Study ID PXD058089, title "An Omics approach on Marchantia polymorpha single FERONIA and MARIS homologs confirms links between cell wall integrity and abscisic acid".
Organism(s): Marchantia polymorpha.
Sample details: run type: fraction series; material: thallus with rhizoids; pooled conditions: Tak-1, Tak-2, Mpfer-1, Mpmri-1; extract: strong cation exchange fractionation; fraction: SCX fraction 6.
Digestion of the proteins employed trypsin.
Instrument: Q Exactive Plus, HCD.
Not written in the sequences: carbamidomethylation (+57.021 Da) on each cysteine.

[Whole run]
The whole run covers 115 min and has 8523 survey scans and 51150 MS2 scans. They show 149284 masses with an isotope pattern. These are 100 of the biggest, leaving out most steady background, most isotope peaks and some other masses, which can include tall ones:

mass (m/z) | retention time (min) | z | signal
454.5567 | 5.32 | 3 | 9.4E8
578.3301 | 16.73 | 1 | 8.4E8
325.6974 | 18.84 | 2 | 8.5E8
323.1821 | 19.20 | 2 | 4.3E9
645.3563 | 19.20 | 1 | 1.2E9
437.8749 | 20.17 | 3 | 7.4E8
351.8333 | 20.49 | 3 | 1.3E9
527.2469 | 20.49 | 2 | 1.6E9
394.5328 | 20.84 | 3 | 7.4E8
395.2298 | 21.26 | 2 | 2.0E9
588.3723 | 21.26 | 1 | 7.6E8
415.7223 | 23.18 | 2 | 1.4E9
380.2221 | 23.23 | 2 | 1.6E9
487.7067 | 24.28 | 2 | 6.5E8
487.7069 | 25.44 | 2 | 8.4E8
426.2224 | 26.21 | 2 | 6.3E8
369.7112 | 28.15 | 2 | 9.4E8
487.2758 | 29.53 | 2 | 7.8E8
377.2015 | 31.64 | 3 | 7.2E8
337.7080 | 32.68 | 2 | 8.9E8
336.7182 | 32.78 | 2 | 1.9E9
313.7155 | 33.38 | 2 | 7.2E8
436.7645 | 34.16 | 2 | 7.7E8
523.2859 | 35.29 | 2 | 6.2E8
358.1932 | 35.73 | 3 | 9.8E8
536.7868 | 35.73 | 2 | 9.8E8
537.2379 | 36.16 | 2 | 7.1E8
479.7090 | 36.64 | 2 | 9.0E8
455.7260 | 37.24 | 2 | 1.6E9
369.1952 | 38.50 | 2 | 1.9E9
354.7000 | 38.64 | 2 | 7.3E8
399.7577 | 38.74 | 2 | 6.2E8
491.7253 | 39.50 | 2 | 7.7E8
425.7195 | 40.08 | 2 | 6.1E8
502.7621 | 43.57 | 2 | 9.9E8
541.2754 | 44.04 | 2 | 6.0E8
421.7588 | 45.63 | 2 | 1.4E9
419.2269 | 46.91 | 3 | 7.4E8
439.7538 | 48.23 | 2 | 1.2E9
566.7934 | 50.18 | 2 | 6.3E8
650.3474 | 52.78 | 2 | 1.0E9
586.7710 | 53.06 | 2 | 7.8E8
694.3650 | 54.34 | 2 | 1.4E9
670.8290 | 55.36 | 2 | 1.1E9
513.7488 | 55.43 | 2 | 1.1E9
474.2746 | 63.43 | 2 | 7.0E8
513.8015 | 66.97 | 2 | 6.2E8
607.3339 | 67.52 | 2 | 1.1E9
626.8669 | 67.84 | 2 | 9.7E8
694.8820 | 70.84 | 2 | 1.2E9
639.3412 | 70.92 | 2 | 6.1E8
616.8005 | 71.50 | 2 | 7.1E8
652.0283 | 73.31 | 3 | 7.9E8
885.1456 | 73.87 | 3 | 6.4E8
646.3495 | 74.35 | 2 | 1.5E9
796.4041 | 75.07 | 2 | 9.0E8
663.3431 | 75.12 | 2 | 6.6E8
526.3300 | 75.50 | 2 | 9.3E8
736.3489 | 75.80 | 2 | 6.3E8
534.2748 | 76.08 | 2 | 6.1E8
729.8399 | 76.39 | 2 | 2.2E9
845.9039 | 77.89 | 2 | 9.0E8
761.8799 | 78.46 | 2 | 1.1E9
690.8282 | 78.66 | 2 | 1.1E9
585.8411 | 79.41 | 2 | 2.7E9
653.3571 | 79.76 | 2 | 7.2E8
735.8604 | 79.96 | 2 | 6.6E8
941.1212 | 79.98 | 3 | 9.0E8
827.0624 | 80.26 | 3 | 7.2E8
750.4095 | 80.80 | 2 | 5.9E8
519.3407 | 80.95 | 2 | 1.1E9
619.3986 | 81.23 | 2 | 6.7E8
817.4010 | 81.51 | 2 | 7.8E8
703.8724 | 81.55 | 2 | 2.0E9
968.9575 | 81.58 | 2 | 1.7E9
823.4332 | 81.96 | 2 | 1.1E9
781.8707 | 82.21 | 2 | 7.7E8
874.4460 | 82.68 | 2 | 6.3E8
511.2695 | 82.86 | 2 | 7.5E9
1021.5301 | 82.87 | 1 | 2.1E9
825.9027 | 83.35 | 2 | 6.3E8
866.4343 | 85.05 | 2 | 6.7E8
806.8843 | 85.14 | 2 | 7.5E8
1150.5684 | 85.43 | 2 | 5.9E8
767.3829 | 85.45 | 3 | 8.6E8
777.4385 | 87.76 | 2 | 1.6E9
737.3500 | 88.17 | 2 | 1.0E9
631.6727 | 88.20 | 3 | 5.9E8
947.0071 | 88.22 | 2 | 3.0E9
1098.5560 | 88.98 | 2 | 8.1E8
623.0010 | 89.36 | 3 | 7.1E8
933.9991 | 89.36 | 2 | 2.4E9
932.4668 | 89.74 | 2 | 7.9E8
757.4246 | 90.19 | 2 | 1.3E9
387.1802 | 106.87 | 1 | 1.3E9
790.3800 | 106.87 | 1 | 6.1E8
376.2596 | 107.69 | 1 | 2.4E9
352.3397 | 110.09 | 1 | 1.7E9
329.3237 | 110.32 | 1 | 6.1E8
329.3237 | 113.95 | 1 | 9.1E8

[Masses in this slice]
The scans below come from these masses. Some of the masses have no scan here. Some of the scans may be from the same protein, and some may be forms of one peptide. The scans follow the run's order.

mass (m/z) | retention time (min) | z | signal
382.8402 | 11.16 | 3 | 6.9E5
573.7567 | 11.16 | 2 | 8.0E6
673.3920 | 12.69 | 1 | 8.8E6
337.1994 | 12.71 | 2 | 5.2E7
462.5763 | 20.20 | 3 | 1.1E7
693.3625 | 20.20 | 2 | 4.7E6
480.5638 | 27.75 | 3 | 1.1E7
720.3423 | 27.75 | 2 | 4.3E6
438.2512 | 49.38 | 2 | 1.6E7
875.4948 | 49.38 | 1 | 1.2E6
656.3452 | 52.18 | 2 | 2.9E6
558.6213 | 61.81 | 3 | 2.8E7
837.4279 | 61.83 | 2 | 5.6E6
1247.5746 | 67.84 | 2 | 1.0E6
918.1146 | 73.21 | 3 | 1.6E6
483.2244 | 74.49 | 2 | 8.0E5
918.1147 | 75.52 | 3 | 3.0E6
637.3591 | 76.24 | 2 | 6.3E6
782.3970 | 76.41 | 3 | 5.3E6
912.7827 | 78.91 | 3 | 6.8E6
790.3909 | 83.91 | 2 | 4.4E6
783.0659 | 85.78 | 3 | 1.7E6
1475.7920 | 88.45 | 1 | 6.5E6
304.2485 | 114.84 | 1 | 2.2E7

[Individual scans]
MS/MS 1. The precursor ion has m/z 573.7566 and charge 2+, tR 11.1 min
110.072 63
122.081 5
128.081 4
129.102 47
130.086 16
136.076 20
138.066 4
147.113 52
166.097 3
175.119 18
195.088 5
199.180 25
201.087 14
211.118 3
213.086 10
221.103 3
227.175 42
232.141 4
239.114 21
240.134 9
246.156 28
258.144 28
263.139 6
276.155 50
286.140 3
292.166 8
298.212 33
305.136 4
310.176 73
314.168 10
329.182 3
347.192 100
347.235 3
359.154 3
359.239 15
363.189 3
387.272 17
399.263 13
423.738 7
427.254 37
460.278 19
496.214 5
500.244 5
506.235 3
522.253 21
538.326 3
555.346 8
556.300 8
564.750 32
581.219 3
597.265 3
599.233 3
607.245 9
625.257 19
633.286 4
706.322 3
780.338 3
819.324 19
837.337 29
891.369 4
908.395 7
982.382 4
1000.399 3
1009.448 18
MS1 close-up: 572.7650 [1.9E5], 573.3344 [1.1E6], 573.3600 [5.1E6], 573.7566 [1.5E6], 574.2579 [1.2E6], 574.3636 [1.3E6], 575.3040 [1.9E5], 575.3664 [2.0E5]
Peak assignments: 110.072 imm H | 129.102 y(1)-H2O | 130.086 y(1)-NH3 | 136.076 imm Y | 147.113 y(1) | 211.118 a(2) | 213.086 int PD | 221.103 b(2)-H2O | 239.114 b(2) | 292.166 y(2)-H2O | 310.176 y(2) | 359.154 int TQE | 496.214 b(4) | 522.253 y(4) | 564.750 parent-H2O^2 | 597.265 a(5) | 607.245 b(5)-H2O | 625.257 b(5) | 633.286 y(5)-H2O | 780.338 y(6) | 819.324 b(7)-H2O | 837.337 b(7) | 891.369 y(7)-NH3 | 908.395 y(7) | 982.382 b(8)-H2O | 1000.399 b(8) | 1009.448 y(8)
What it could be:
1. HTQEEPDYK | 0.99
Source protein: ATP-dependent RNA helicase (Mp_7g07740, A0AAF6BX69)

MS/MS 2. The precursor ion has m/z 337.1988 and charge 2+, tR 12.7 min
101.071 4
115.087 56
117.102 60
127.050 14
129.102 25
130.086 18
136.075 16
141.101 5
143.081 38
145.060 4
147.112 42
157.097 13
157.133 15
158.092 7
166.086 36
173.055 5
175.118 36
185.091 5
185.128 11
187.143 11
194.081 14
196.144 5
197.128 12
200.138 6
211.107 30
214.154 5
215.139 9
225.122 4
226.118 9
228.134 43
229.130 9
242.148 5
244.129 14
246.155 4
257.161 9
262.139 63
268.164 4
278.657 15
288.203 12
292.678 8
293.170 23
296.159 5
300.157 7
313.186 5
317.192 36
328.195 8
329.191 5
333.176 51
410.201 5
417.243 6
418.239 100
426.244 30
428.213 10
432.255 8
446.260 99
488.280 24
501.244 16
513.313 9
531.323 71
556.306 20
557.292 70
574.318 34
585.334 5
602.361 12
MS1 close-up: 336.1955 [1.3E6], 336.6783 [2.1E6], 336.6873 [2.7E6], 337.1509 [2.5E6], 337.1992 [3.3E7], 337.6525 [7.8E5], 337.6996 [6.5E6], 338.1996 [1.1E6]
Peak assignments: 115.087 a(2) | 129.102 y(1)-H2O | 130.086 y(1)-NH3 | 143.081 b(2) | 147.112 y(1) | 214.154 a(3) | 242.148 b(3) | 244.129 y(2)-H2O | 262.139 y(2) | 328.195 parent-H2O^2 | 333.176 y(3)
What it could be:
1. AAVVADK | 0.90
Source protein: Lipoxygenase (Mp_1g21930, A0AAF6ASX6)

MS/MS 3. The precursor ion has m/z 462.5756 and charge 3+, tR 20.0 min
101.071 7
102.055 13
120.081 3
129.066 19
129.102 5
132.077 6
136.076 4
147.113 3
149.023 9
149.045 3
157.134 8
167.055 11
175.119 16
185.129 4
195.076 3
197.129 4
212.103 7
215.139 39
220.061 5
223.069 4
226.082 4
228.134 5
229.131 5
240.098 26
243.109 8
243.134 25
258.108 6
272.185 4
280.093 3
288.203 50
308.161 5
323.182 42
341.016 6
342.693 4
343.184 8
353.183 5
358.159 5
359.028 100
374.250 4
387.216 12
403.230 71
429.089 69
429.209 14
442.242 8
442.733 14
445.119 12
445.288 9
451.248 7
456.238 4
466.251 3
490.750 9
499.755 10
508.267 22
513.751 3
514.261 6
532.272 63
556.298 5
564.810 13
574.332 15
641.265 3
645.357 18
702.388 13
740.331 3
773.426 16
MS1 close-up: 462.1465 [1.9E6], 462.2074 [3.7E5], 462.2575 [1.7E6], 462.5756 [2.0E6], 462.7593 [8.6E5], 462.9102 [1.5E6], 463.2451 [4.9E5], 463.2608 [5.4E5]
Peak assignments: 101.071 imm Q | 102.055 a(1) | 175.119 y(1) | 240.098 b(2)-H2O | 258.108 b(2) | 342.693 y(6)-H2O^2 | 343.184 y(6)-NH3^2 | 353.183 b(3)-H2O | 374.250 y(3) | 387.216 y(7)^2 | 442.242 y(8)-H2O^2 | 442.733 y(8)-NH3^2 | 445.288 y(4) | 451.248 y(8)^2 | 499.755 y(9)-NH3^2 | 508.267 y(9)^2 | 556.298 y(10)-NH3^2 | 564.810 y(10)^2 | 574.332 y(5) | 702.388 y(6) | 773.426 y(7)
What it could be:
1. EQLNQAQEAAKR | 0.99
Source protein: Acetyltransferase component of pyruvate dehydrogenase complex (AXG93_3822s1260, A0A176WJT1)

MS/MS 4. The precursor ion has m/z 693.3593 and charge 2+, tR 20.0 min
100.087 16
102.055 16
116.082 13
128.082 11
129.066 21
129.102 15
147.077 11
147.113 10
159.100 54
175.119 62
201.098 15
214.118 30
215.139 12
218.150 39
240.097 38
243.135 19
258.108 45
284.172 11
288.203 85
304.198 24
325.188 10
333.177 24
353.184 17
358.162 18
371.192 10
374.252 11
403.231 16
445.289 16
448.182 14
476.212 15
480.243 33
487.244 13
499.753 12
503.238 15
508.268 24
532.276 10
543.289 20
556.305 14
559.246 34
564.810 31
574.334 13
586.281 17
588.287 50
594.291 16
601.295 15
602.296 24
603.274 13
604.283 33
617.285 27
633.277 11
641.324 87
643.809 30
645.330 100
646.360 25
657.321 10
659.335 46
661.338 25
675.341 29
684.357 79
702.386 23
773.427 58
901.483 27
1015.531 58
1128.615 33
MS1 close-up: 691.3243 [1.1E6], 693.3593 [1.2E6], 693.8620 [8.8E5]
Same neutral mass as scan 3, at another charge and at about the same time. Recurring here: scan 3's y(1), y(3), y(4), y(5), y(6), y(7), y(9)^2 and y(10)^2.
Peak assignments: 102.055 a(1) | 175.119 y(1) | 240.097 b(2)-H2O | 258.108 b(2) | 353.184 b(3)-H2O | 371.192 b(3) | 374.252 y(3) | 445.289 y(4) | 499.753 y(9)-NH3^2 | 508.268 y(9)^2 | 564.810 y(10)^2 | 574.334 y(5) | 684.357 parent-H2O^2 | 702.386 y(6) | 773.427 y(7) | 901.483 y(8) | 1015.531 y(9) | 1128.615 y(10)
What it could be:
1. EQLNQAQEAAKR | 0.99
Source protein: Acetyltransferase component of pyruvate dehydrogenase complex (AXG93_3822s1260, A0A176WJT1)

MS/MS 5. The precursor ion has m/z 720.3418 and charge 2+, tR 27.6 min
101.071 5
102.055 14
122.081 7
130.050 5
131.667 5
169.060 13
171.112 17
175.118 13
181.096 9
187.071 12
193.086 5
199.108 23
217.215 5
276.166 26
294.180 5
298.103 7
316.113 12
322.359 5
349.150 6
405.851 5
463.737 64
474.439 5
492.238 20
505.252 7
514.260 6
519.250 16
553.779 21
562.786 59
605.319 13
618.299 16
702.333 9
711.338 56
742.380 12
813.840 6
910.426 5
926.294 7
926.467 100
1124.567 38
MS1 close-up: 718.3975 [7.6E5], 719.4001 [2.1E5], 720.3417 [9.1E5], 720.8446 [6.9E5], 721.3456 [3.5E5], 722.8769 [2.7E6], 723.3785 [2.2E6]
Peak assignments: 102.055 a(1) | 169.060 b(2)-H2O | 171.112 int PT-CO | 175.118 y(1) | 181.096 int PT-H2O | 187.071 b(2) | 199.108 int PT | 276.166 y(2) | 298.103 b(3)-H2O | 316.113 b(3) | 463.737 y(8)^2 | 492.238 y(4) | 505.252 y(9)-H2O^2 | 514.260 y(9)^2 | 553.779 y(10)-H2O^2 | 562.786 y(10)^2 | 605.319 y(5) | 618.299 y(11)-H2O^2 | 711.338 parent-H2O^2 | 742.380 y(6) | 926.467 y(8) | 1124.567 y(10)
What it could be:
1. EGEPTPSHLSETR | 0.99
Source protein: ATP-dependent RNA helicase (Mp_7g07740, A0AAF6BX69)

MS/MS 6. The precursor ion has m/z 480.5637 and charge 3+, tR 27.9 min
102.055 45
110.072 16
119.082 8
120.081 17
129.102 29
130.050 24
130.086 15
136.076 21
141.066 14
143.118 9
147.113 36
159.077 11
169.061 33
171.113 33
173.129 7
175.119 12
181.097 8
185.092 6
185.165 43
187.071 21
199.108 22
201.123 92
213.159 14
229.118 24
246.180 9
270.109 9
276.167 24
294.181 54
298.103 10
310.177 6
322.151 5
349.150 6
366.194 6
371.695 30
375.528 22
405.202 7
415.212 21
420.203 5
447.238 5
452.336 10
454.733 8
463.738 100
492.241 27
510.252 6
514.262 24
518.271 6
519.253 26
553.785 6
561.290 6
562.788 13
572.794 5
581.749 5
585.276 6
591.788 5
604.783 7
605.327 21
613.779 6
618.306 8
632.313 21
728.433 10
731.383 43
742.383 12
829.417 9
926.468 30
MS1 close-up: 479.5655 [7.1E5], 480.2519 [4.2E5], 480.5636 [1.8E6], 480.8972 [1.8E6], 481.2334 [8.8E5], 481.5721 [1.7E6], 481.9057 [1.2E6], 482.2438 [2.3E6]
The same neutral mass as scan 5, in a different charge state and at about the same time. Shared peaks include scan 5's y(2), y(4), y(5), y(6), y(8), y(8)^2, y(9)^2 and y(10)^2.
Peak assignments: 102.055 a(1) | 110.072 imm H | 159.077 a(2) | 169.061 b(2)-H2O | 171.113 int PT-CO | 173.129 int LS-CO | 175.119 y(1) | 181.097 int PT-H2O | 185.092 int PS | 187.071 b(2) | 199.108 int PT | 201.123 int LS | 276.167 y(2) | 298.103 b(3)-H2O | 322.151 int PSH | 371.695 y(6)^2 | 375.528 y(10)^3 | 415.212 y(7)^2 | 454.733 y(8)-H2O^2 | 463.738 y(8)^2 | 492.241 y(4) | 514.262 y(9)^2 | 553.785 y(10)-H2O^2 | 562.788 y(10)^2 | 605.327 y(5) | 618.306 y(11)-H2O^2 | 742.383 y(6) | 829.417 y(7) | 926.468 y(8)
What it could be:
1. EGEPTPSHLSETR | 0.99
Source protein: ATP-dependent RNA helicase (Mp_7g07740, A0AAF6BX69)
Probable second peptide in the scan: DIVNAHYK, 2+, precursor 480.25. Ions: 147.113 y(1) | 229.118 b(2) | 310.177 y(2) | 447.238 y(3) | 518.271 y(4) | 632.313 y(5) | 731.383 y(6)

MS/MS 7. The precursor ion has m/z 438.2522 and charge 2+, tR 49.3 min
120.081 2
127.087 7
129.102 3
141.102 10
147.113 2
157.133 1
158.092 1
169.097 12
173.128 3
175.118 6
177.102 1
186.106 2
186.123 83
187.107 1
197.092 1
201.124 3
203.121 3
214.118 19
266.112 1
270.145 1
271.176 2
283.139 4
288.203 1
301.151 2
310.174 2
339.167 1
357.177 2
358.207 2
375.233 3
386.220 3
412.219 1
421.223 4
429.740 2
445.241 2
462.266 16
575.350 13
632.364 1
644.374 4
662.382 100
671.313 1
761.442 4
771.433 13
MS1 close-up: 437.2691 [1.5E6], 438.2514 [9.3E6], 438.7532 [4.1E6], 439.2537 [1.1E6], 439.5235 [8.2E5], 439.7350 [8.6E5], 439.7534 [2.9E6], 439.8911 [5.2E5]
Peak assignments: 158.092 y(1)-NH3 | 169.097 int VS-H2O | 173.128 int SL-CO | 175.118 y(1) | 186.123 a(2) | 187.107 int VS | 197.092 b(2)-NH3 | 201.124 int SL | 214.118 b(2) | 271.176 y(2)-NH3 | 283.139 b(3)-H2O | 288.203 y(2) | 301.151 b(3) | 358.207 y(3)-NH3 | 375.233 y(3) | 429.740 parent-NH3^2 | 445.241 y(4)-NH3 | 462.266 y(4) | 575.350 y(5) | 644.374 y(6)-H2O | 662.382 y(6)
What it could be:
1. NVSLSSLR | 0.99
Source protein: Acetyltransferase component of pyruvate dehydrogenase complex (AXG93_3822s1260, A0A176WJT1)

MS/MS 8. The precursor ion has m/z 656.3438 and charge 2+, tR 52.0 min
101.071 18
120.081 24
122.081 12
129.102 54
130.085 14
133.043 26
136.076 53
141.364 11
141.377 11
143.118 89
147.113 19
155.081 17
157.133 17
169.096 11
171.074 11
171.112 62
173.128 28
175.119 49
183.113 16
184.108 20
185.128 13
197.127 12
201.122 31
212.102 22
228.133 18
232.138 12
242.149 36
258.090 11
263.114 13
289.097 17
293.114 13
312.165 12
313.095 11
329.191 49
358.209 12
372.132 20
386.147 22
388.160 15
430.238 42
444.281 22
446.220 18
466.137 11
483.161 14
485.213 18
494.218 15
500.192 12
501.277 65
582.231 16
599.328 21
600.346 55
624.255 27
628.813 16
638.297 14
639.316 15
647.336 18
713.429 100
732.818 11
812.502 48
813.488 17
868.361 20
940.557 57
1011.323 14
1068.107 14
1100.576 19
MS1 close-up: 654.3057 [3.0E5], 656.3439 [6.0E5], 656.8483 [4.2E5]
Peak assignments: 101.071 imm Q | 133.043 imm C(cam) | 143.118 int VA-CO | 155.081 int PG | 171.112 int VA | 175.119 y(1) | 184.108 a(2) | 212.102 b(2) | 228.133 int QV | 232.138 y(2) | 258.090 int PC | 289.097 int CQ | 312.165 y(3)-NH3 | 329.191 y(3) | 372.132 b(3) | 386.147 int PCQ | 430.238 y(4) | 483.161 b(4)-NH3 | 485.213 int PCQV | 500.192 b(4) | 501.277 y(5) | 582.231 b(5)-NH3 | 599.328 y(11)^2 | 600.346 y(6) | 647.336 parent-H2O^2 | 713.429 y(7) | 812.502 y(8) | 940.557 y(9) | 1100.576 y(10)
What it could be:
1. NPCQVLVATPGR | 0.99
Source protein: ATP-dependent RNA helicase (Mp_7g07740, A0AAF6BX69)

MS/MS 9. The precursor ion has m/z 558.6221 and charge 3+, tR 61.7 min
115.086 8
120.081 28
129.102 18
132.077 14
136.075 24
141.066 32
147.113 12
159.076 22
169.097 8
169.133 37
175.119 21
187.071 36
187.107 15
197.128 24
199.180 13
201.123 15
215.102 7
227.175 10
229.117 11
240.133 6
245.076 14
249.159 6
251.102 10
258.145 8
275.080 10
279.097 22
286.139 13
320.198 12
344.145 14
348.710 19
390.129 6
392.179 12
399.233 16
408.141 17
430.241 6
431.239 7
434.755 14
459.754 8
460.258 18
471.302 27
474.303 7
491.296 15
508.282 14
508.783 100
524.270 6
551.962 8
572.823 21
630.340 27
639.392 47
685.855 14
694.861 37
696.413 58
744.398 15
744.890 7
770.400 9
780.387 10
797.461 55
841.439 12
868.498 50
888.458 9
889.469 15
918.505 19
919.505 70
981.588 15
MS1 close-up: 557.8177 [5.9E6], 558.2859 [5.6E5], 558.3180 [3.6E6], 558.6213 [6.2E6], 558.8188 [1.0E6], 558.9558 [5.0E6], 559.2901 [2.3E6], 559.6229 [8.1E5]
Peak assignments: 136.075 imm Y | 159.076 a(2) | 169.097 int PA | 175.119 y(1) | 187.071 b(2) | 187.107 int DV-CO | 201.123 int VE-CO | 215.102 int DV | 229.117 int VE | 240.133 int APA | 245.076 int ED | 251.102 int DY-CO | 258.145 a(3) | 279.097 int DY | 286.139 b(3) | 320.198 y(6)^2 | 344.145 int DVE | 348.710 y(7)^2 | 390.129 int EDY-H2O | 392.179 int DYL | 399.233 y(8)^2 | 408.141 int EDY | 434.755 y(9)^2 | 471.302 y(4) | 491.296 y(10)^2 | 572.823 y(11)^2 | 630.340 y(12)^2 | 639.392 y(6) | 685.855 y(13)-H2O^2 | 694.861 y(13)^2 | 696.413 y(7) | 744.398 y(14)^2 | 797.461 y(8) | 868.498 y(9) | 981.588 y(10)
What it could be:
1. ADVEDYLATGPAPAKR | 0.99
Source protein: Acetyltransferase component of pyruvate dehydrogenase complex (AXG93_3822s1260, A0A176WJT1)

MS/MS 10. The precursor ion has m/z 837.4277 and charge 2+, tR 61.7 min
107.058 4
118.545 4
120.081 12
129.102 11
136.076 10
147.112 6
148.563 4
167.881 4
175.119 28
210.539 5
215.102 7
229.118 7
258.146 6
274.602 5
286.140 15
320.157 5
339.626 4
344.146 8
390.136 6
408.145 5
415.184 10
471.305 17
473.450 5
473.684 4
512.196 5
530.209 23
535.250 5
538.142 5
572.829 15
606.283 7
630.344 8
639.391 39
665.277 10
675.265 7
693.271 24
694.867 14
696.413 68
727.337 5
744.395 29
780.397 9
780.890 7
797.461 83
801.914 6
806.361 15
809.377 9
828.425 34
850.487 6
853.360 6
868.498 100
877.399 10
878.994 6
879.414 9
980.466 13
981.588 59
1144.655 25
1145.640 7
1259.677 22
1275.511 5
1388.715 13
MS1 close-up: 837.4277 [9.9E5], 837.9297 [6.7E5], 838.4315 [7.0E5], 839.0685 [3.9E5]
Same neutral mass as scan 9, in a different charge state and at about the same time. The peaks in common include that scan's y(7), y(8), y(9), y(10), y(11)^2, y(12)^2, y(13)^2 and y(14)^2.
Peak assignments: 136.076 imm Y | 175.119 y(1) | 215.102 int DV | 229.118 int VE | 258.146 a(3) | 286.140 b(3) | 344.146 int DVE | 415.184 b(4) | 471.305 y(4) | 512.196 b(5)-H2O | 530.209 b(5) | 572.829 y(11)^2 | 630.344 y(12)^2 | 639.391 y(6) | 665.277 a(6) | 675.265 b(6)-H2O | 693.271 b(6) | 694.867 y(13)^2 | 696.413 y(7) | 744.395 y(14)^2 | 797.461 y(8) | 801.914 y(15)^2 | 806.361 b(7) | 828.425 parent-H2O^2 | 850.487 y(9)-H2O | 868.498 y(9) | 877.399 b(8) | 981.588 y(10) | 1144.655 y(11) | 1259.677 y(12) | 1388.715 y(13)
What it could be:
1. ADVEDYLATGPAPAKR | 0.99
Source protein: Acetyltransferase component of pyruvate dehydrogenase complex (AXG93_3822s1260, A0A176WJT1)

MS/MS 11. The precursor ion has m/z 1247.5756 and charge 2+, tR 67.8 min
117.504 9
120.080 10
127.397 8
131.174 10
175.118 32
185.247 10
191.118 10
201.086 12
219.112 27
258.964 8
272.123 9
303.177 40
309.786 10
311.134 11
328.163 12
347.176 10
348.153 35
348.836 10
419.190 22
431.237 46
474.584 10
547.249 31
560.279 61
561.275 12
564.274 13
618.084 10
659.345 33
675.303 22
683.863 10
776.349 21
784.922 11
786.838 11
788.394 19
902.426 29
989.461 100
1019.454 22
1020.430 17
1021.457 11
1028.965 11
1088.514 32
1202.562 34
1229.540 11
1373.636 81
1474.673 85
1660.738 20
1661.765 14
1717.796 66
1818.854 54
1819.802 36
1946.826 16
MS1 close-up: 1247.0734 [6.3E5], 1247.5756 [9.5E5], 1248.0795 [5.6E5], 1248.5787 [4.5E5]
Peak assignments: 120.080 imm F | 175.118 y(1) | 191.118 a(2) | 201.086 int AE | 219.112 b(2) | 272.123 int AEA | 303.177 y(2) | 328.163 int AQQ | 348.153 b(3) | 419.190 b(4) | 431.237 y(3) | 547.249 b(5) | 560.279 y(4) | 659.345 y(5) | 675.303 b(6) | 776.349 b(7) | 788.394 y(6) | 902.426 y(7) | 989.461 y(8) | 1019.454 b(9) | 1028.965 y(18)-H2O^2 | 1088.514 y(9) | 1202.562 y(10) | 1373.636 y(12) | 1474.673 y(13) | 1660.738 y(14) | 1717.796 y(15) | 1818.854 y(16)
What it could be:
1. FAEAQQTGWTGNNVSNEVEQQR at M+1 | 0.99
Source protein: ATP-dependent RNA helicase (Mp_7g07740, A0AAF6BX69)

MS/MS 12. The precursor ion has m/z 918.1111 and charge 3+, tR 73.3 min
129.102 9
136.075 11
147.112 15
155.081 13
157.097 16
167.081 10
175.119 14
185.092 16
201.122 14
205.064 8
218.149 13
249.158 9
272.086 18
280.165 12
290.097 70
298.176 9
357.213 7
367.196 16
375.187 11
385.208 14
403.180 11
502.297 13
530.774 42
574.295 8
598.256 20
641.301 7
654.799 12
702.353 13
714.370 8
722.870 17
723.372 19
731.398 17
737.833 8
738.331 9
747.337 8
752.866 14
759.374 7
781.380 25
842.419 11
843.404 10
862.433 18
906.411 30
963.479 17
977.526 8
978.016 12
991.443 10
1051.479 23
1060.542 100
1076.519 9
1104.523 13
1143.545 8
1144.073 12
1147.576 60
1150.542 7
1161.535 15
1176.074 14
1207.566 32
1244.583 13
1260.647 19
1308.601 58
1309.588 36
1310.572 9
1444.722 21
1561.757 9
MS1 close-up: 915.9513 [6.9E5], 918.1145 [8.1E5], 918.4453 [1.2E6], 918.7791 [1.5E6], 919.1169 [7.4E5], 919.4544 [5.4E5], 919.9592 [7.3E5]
Peak assignments: 129.102 y(1)-H2O | 147.112 y(1) | 157.097 int PS-CO | 167.081 int PS-H2O | 185.092 int PS | 201.122 y(2)-NH3 | 205.064 int GM[Oxidation] | 218.149 y(2) | 272.086 b(3)-H2O | 280.165 int PSL-H2O | 290.097 b(3) | 298.176 int PSL | 375.187 a(4) | 385.208 int PSLS | 403.180 b(4) | 502.297 y(5) | 530.774 y(10)^2 | 574.295 y(11)^2 | 654.799 b(12)^2 | 702.353 int PPHQEI | 714.370 y(7)-NH3 | 722.870 y(14)^2 | 723.372 y(14)^2+i | 731.398 y(7) | 737.833 b(14)-H2O^2 | 738.331 b(14)-NH3^2 | 862.433 y(8) | 963.479 y(9) | 991.443 b(9) | 1060.542 y(10) | 1104.523 b(10) | 1143.545 b(11)-H2O | 1147.576 y(11) | 1161.535 b(11) | 1244.583 b(12)-CH4SO | 1260.647 y(12) | 1308.601 b(12) | 1444.722 y(14)
What it could be:
1. SSDLPPHQEIGM[Oxidation]PSLSPTMTQGNIAK | 0.99
Source protein: Acetyltransferase component of pyruvate dehydrogenase complex (AXG93_3822s1260, A0A176WJT1)

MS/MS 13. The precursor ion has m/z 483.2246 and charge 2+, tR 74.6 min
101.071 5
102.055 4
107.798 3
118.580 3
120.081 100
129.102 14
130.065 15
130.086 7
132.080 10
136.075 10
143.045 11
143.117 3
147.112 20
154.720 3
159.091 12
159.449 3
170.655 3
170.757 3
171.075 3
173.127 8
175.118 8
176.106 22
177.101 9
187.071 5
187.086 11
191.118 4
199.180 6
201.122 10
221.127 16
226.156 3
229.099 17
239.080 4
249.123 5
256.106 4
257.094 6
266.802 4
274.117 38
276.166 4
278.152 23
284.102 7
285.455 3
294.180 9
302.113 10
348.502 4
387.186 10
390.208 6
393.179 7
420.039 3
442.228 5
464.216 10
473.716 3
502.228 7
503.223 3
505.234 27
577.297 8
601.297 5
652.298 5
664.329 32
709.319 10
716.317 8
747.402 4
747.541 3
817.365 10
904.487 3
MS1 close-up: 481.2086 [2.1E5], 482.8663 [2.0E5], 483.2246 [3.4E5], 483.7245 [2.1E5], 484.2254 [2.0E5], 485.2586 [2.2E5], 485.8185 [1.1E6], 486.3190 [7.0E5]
Peak assignments: 129.102 y(1)-H2O | 130.086 y(1)-NH3 | 147.112 y(1) | 159.091 imm W | 274.117 a(2) | 278.152 y(2) | 284.102 b(2)-H2O | 302.113 b(2) | 387.186 int SIAD | 393.179 y(3) | 464.216 y(4) | 502.228 b(4) | 577.297 y(5) | 664.329 y(6)
What it could be:
1. DWSIADMK | 0.99
Source protein: N-acetyltransferase domain-containing protein (AXG93_2839s1250, A0A176VDT6)

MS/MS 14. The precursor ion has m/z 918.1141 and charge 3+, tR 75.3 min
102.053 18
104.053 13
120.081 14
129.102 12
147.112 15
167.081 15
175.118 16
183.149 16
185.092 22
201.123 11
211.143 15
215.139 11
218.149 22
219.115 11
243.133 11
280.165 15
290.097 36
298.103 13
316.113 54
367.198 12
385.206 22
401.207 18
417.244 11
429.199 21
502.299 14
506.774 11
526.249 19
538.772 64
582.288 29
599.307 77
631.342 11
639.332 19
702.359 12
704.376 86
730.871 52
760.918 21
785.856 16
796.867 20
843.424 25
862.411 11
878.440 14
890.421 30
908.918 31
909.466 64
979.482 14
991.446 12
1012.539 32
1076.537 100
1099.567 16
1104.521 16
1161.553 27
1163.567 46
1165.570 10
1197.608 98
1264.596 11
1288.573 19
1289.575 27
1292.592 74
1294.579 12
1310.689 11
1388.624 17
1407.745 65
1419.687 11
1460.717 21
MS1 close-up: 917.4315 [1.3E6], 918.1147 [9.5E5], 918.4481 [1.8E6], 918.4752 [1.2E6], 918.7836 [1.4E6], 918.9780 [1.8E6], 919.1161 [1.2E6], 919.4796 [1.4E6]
Same precursor as scan 12, but 2 min later. A modification may sit on another residue here, which would move the fragments between the two sites. Shared peaks include that scan's b(3), b(9), b(10), b(11), y(1), y(2) and y(5).
Peak assignments: 104.053 imm M | 129.102 y(1)-H2O | 147.112 y(1) | 201.123 y(2)-NH3 | 218.149 y(2) | 290.097 b(3) | 385.206 int PSLS | 502.299 y(5) | 506.774 y(10)-CH4SO^2 | 538.772 y(10)^2 | 582.288 y(11)^2 | 702.359 int PPHQEI | 730.871 y(14)^2 | 862.411 b(8) | 878.440 y(8) | 979.482 y(9) | 991.446 b(9) | 1012.539 y(10)-CH4SO | 1076.537 y(10) | 1099.567 y(11)-CH4SO | 1104.521 b(10) | 1161.553 b(11) | 1163.567 y(11) | 1264.596 a(12) | 1292.592 b(12)
What it could be:
1. SSDLPPHQEIGMPSLSPTM[Oxidation]TQGNIAK | 0.99
Source protein: Acetyltransferase component of pyruvate dehydrogenase complex (AXG93_3822s1260, A0A176WJT1)

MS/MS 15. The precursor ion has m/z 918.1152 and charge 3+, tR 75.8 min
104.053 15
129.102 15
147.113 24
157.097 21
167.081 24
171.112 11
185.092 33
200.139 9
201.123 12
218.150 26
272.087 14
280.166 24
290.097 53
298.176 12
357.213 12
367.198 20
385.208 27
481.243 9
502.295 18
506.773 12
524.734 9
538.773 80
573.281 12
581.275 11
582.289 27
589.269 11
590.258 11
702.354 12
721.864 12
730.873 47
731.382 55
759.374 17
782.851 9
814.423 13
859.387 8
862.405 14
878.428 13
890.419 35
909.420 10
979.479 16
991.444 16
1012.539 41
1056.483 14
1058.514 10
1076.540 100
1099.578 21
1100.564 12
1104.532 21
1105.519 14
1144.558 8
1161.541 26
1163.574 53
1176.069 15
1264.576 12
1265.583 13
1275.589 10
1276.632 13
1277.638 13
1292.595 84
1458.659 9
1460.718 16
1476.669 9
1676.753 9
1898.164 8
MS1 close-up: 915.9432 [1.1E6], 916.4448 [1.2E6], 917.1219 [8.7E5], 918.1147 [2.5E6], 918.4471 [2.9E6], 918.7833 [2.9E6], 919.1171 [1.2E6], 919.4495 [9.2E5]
The same precursor as scan 14. Recurring here: scan 14's y(5), y(8), y(9), y(10), y(10)^2, y(11), y(11)^2 and y(14)^2.
Peak assignments: 104.053 imm M | 129.102 y(1)-H2O | 147.113 y(1) | 157.097 int PS-CO | 167.081 int PS-H2O | 171.112 int IG | 185.092 int PS | 200.139 y(2)-H2O | 201.123 y(2)-NH3 | 218.150 y(2) | 272.087 b(3)-H2O | 280.166 int PSL-H2O | 290.097 b(3) | 298.176 int PSL | 385.208 int PSLS | 481.243 y(9)-H2O^2 | 502.295 y(5) | 506.773 y(10)-CH4SO^2 | 538.773 y(10)^2 | 573.281 y(11)-H2O^2 | 581.275 b(11)^2 | 582.289 y(11)^2 | 589.269 int PPHQE | 702.354 int PPHQEI | 721.864 y(14)-H2O^2 | 730.873 y(14)^2 | 862.405 b(8) | 878.428 y(8) | 979.479 y(9) | 991.444 b(9) | 1012.539 y(10)-CH4SO | 1058.514 y(10)-H2O | 1076.540 y(10) | 1099.578 y(11)-CH4SO | 1104.532 b(10) | 1161.541 b(11) | 1163.574 y(11) | 1275.589 b(12)-NH3 | 1276.632 y(12) | 1277.638 y(12)+i | 1292.595 b(12) | 1458.659 b(14)-H2O | 1460.718 y(14) | 1476.669 b(14)
What it could be:
1. SSDLPPHQEIGMPSLSPTM[Oxidation]TQGNIAK | 0.99
Source protein: Acetyltransferase component of pyruvate dehydrogenase complex (AXG93_3822s1260, A0A176WJT1)

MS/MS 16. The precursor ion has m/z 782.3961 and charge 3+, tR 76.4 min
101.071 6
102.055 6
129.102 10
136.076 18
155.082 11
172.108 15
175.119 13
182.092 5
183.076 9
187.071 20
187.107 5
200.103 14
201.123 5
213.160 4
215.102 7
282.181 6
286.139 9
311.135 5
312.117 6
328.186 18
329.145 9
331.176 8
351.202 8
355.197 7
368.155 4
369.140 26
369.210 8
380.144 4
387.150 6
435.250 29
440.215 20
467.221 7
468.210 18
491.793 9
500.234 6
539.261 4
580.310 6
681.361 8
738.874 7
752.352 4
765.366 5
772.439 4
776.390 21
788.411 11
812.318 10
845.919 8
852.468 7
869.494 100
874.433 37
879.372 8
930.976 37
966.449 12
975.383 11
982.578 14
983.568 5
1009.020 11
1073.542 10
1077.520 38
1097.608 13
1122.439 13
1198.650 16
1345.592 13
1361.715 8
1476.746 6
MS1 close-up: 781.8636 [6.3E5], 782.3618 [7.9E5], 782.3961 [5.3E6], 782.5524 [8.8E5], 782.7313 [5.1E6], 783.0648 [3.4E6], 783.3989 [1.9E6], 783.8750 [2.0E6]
Peak assignments: 101.071 a(1) | 102.055 imm E | 136.076 imm Y | 172.108 a(2) | 175.119 y(1) | 182.092 b(2)-H2O | 183.076 b(2)-NH3 | 187.071 int EG | 187.107 int DV-CO | 200.103 b(2) | 213.160 int VL | 215.102 int DV | 286.139 int EGV | 311.135 b(3)-H2O | 312.117 b(3)-NH3 | 329.145 b(3) | 368.155 b(4)-H2O | 369.140 b(4)-NH3 | 380.144 int DYT | 387.150 int GDVD | 435.250 y(7)^2 | 440.215 int DIPN | 467.221 b(5)-H2O | 468.210 b(5)-NH3 | 491.793 y(8)^2 | 580.310 b(6)-H2O | 681.361 y(11)^2 | 738.874 y(12)^2 | 752.352 b(8)-H2O | 772.439 y(6) | 776.390 parent-H2O^3 | 788.411 y(13)^2 | 845.919 y(14)^2 | 852.468 y(7)-NH3 | 869.494 y(7) | 874.433 y(15)^2 | 930.976 y(16)^2 | 966.449 b(10)-H2O | 982.578 y(8) | 1009.020 y(18)^2 | 1073.542 y(19)^2 | 1077.520 b(20)-NH3^2 | 1097.608 y(9) | 1198.650 y(10) | 1345.592 b(13)-H2O | 1361.715 y(11) | 1476.746 y(12)
What it could be:
1. QAEGVLGDVDYTDIPNNQIKR | 0.99
Source protein: Acetyltransferase component of pyruvate dehydrogenase complex (AXG93_3822s1260, A0A176WJT1)

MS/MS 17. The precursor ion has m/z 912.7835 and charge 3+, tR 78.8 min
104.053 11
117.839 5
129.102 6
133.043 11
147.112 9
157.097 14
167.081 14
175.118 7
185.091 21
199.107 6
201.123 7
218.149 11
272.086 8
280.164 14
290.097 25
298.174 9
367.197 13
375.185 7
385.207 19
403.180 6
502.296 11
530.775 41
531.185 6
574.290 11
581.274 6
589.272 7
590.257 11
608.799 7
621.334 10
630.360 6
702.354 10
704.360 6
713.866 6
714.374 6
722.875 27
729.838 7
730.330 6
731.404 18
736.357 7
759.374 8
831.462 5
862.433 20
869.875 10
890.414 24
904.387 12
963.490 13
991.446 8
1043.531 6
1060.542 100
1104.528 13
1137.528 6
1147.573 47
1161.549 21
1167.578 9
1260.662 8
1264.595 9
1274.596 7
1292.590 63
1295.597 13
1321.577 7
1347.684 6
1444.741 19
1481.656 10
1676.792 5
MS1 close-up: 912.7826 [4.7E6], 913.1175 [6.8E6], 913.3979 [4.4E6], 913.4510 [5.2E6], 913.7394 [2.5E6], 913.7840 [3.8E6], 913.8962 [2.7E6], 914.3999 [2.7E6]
Compared with scan 12, the neutral mass is about 15.98 Da lighter. Shared peaks include scan 12's y(9), y(10), y(10)^2, y(11), y(11)^2, y(12), y(14) and y(14)^2. Moved by the same mass: that scan's b(12) to 1292.590.
Peak assignments: 104.053 imm M | 129.102 y(1)-H2O | 147.112 y(1) | 157.097 int PS-CO | 167.081 int PS-H2O | 185.091 int PS | 199.107 int PT | 201.123 y(2)-NH3 | 218.149 y(2) | 272.086 b(3)-H2O | 280.164 int PSL-H2O | 290.097 b(3) | 298.174 int PSL | 375.185 a(4) | 385.207 int PSLS | 403.180 b(4) | 502.296 y(5) | 530.775 y(10)^2 | 574.290 y(11)^2 | 581.274 b(11)^2 | 589.272 int PPHQE | 630.360 y(6) | 702.354 int PPHQEI | 713.866 y(14)-H2O^2 | 714.374 y(7)-NH3 | 722.875 y(14)^2 | 729.838 b(14)-H2O^2 | 730.330 b(14)-NH3^2 | 731.404 y(7) | 963.490 y(9) | 991.446 b(9) | 1060.542 y(10) | 1104.528 b(10) | 1137.528 b(22)-H2O^2 | 1147.573 y(11) | 1161.549 b(11) | 1167.578 y(22)^2 | 1260.662 y(12) | 1264.595 a(12) | 1292.590 b(12) | 1347.684 y(13) | 1444.741 y(14) | 1676.792 b(16)
What it could be:
1. SSDLPPHQEIGMPSLSPTMTQGNIAK | 0.99
Source protein: Acetyltransferase component of pyruvate dehydrogenase complex (AXG93_3822s1260, A0A176WJT1)

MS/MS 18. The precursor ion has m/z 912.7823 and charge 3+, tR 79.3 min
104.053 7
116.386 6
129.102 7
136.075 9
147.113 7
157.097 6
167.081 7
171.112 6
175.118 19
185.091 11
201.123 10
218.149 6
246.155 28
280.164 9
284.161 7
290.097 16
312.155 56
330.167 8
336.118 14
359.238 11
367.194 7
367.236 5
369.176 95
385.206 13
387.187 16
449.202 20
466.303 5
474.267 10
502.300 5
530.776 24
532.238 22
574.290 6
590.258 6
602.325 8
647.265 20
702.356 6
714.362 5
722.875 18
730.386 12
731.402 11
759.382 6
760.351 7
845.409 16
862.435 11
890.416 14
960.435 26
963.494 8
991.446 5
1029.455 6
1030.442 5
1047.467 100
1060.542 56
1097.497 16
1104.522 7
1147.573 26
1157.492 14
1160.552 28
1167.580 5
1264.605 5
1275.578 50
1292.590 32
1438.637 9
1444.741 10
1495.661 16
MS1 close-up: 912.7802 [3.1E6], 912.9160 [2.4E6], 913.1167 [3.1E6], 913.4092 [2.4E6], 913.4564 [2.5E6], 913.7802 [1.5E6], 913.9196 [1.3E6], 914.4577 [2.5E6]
Same precursor as scan 17. The peaks in common include scan 17's y(9), y(10), y(10)^2, y(11), y(11)^2, y(14), y(14)^2 and y(22)^2.
Peak assignments: 104.053 imm M | 129.102 y(1)-H2O | 147.113 y(1) | 201.123 y(2)-NH3 | 218.149 y(2) | 290.097 b(3) | 385.206 int PSLS | 502.300 y(5) | 530.776 y(10)^2 | 574.290 y(11)^2 | 702.356 int PPHQEI | 714.362 y(14)-NH3^2 | 722.875 y(14)^2 | 731.402 y(7) | 845.409 y(8)-NH3 | 862.435 y(8) | 963.494 y(9) | 991.446 b(9) | 1060.542 y(10) | 1104.522 b(10) | 1147.573 y(11) | 1167.580 y(22)^2 | 1292.590 b(12) | 1444.741 y(14)
What it could be:
1. SSDLPPHQEIGMPSLSPTMTQGNIAK | 0.99
Source protein: Acetyltransferase component of pyruvate dehydrogenase complex (AXG93_3822s1260, A0A176WJT1)

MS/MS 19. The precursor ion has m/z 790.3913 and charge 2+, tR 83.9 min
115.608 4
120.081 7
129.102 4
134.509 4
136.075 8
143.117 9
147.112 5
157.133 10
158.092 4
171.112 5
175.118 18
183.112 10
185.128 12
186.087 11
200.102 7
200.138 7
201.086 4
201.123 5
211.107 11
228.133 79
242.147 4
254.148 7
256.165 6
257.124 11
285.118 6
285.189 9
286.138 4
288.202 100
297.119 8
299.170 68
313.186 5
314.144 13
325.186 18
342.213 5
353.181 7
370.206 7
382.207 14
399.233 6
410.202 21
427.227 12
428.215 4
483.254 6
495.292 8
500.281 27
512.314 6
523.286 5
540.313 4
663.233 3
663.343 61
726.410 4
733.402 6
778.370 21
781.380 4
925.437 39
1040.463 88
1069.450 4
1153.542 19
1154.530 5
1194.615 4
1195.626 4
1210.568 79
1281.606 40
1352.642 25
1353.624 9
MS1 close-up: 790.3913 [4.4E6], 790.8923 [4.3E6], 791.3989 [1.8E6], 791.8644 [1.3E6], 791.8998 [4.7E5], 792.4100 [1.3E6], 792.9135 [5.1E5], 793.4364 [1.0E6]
Peak assignments: 120.081 imm F | 136.075 imm Y | 143.117 int GI-CO | 158.092 y(1)-NH3 | 171.112 int GI | 175.118 y(1) | 186.087 int NA | 200.102 int AAG | 200.138 a(2) | 211.107 b(2)-NH3 | 228.133 b(2) | 242.147 int AGI | 257.124 int NAA | 286.138 int GID | 288.202 y(2) | 299.170 b(3) | 313.186 int AAGI | 314.144 int NAAG | 342.213 a(4) | 353.181 b(4)-NH3 | 370.206 b(4) | 399.233 a(5) | 410.202 b(5)-NH3 | 427.227 b(5) | 483.254 y(4)-NH3 | 500.281 y(4) | 512.314 a(6) | 523.286 b(6)-NH3 | 540.313 b(6) | 663.343 y(5) | 778.370 y(6) | 781.380 parent-H2O^2 | 925.437 y(7) | 1040.463 y(8) | 1153.542 y(9) | 1210.568 y(10) | 1281.606 y(11) | 1352.642 y(12)
What it could be:
1. LNAAGIDFDYPDIR | 0.99
Source protein: RRM domain-containing protein (AXG93_2789s1060, A0A176WAU0)

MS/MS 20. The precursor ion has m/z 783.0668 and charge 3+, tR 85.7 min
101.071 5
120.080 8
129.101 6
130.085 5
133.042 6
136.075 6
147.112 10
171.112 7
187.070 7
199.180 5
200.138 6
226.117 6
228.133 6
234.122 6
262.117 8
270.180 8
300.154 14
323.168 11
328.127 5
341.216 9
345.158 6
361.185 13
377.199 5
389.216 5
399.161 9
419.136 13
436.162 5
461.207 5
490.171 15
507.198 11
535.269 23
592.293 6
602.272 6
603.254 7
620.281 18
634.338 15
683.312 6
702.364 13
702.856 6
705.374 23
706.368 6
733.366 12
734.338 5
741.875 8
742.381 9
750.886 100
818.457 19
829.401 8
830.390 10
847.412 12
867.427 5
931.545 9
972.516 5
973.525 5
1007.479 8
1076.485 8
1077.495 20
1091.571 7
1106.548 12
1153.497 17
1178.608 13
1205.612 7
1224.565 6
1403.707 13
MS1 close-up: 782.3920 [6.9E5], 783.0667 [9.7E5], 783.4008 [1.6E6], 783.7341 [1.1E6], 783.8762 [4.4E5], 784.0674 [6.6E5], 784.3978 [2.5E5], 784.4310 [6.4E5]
Peak assignments: 101.071 a(1) | 120.080 imm F | 129.101 y(1)-H2O | 130.085 y(1)-NH3 | 133.042 imm C(cam) | 147.112 y(1) | 171.112 int AV | 200.138 int IN-CO | 226.117 int PQ | 228.133 int IN | 323.168 int PPQ | 341.216 int IIN | 345.158 int CAI | 377.199 y(3) | 419.136 b(3)-NH3 | 436.162 b(3) | 490.171 b(4)-NH3 | 507.198 b(4) | 535.269 y(5) | 602.272 b(5)-H2O | 603.254 b(5)-NH3 | 620.281 b(5) | 634.338 y(6) | 683.312 int PPQSCI | 702.364 y(13)^2 | 705.374 y(7) | 733.366 b(6) | 741.875 y(14)-H2O^2 | 742.381 y(14)-H2O^2+i | 750.886 y(14)^2 | 818.457 y(8) | 829.401 b(7)-H2O | 830.390 b(7)-NH3 | 847.412 b(7) | 931.545 y(9) | 1091.571 y(10) | 1178.608 y(11) | 1403.707 y(13)
What it could be:
1. QFCAIINPPQSCILAVGTTEK | 0.99
Source protein: Acetyltransferase component of pyruvate dehydrogenase complex (AXG93_3822s1260, A0A176WJT1)

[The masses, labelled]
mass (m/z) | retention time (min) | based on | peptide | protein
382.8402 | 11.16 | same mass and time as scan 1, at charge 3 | HTQEEPDYK | ATP-dependent RNA helicase (A0AAF6BX69)
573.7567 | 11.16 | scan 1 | HTQEEPDYK | ATP-dependent RNA helicase (A0AAF6BX69)
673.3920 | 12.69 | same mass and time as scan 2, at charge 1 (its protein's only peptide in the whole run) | AAVVADK | Lipoxygenase (A0AAF6ASX6) (rests on one peptide)
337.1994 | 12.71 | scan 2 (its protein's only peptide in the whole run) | AAVVADK | Lipoxygenase (A0AAF6ASX6) (rests on one peptide)
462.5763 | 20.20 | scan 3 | EQLNQAQEAAKR | Acetyltransferase component of pyruvate dehydrogenase complex (A0A176WJT1)
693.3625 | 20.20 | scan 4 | EQLNQAQEAAKR | Acetyltransferase component of pyruvate dehydrogenase complex (A0A176WJT1)
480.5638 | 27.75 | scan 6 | EGEPTPSHLSETR | ATP-dependent RNA helicase (A0AAF6BX69)
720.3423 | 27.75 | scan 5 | EGEPTPSHLSETR | ATP-dependent RNA helicase (A0AAF6BX69)
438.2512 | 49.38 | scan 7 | NVSLSSLR | Acetyltransferase component of pyruvate dehydrogenase complex (A0A176WJT1)
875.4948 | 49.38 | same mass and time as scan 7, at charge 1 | NVSLSSLR | Acetyltransferase component of pyruvate dehydrogenase complex (A0A176WJT1)
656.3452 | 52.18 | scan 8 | NPCQVLVATPGR | ATP-dependent RNA helicase (A0AAF6BX69)
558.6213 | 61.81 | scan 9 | ADVEDYLATGPAPAKR | Acetyltransferase component of pyruvate dehydrogenase complex (A0A176WJT1)
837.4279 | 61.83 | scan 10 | ADVEDYLATGPAPAKR | Acetyltransferase component of pyruvate dehydrogenase complex (A0A176WJT1)
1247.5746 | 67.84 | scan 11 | FAEAQQTGWTGNNVSNEVEQQR at M+1 | ATP-dependent RNA helicase (A0AAF6BX69)
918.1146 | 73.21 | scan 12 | SSDLPPHQEIGM[Oxidation]PSLSPTMTQGNIAK | Acetyltransferase component of pyruvate dehydrogenase complex (A0A176WJT1)
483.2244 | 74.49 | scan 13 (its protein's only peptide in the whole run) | DWSIADMK | N-acetyltransferase domain-containing protein (A0A176VDT6) (rests on one peptide)
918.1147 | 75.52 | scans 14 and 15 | SSDLPPHQEIGMPSLSPTM[Oxidation]TQGNIAK | Acetyltransferase component of pyruvate dehydrogenase complex (A0A176WJT1)
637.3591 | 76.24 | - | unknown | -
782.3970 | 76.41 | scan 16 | QAEGVLGDVDYTDIPNNQIKR | Acetyltransferase component of pyruvate dehydrogenase complex (A0A176WJT1)
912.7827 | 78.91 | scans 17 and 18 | SSDLPPHQEIGMPSLSPTMTQGNIAK | Acetyltransferase component of pyruvate dehydrogenase complex (A0A176WJT1)
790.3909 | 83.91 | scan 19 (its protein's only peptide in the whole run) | LNAAGIDFDYPDIR | RRM domain-containing protein (A0A176WAU0) (rests on one peptide)
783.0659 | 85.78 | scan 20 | QFCAIINPPQSCILAVGTTEK | Acetyltransferase component of pyruvate dehydrogenase complex (A0A176WJT1)
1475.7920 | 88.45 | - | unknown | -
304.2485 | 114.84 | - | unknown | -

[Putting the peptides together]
- Scans 1, 5, 6, 8 and 11: 4 peptides of ATP-dependent RNA helicase (Mp_7g07740, A0AAF6BX69). These scans cover residues 357-378, 391-403, 530-541 and 655-663 of its 871 residues.
- Scans 3, 4, 7, 9, 10, 12, 14, 15, 16, 17, 18 and 20: 6 peptides of Acetyltransferase component of pyruvate dehydrogenase complex (AXG93_3822s1260, A0A176WJT1). These scans cover residues 289-314, 448-455, 466-481, 497-517, 549-560 and 665-685 of its 737 residues.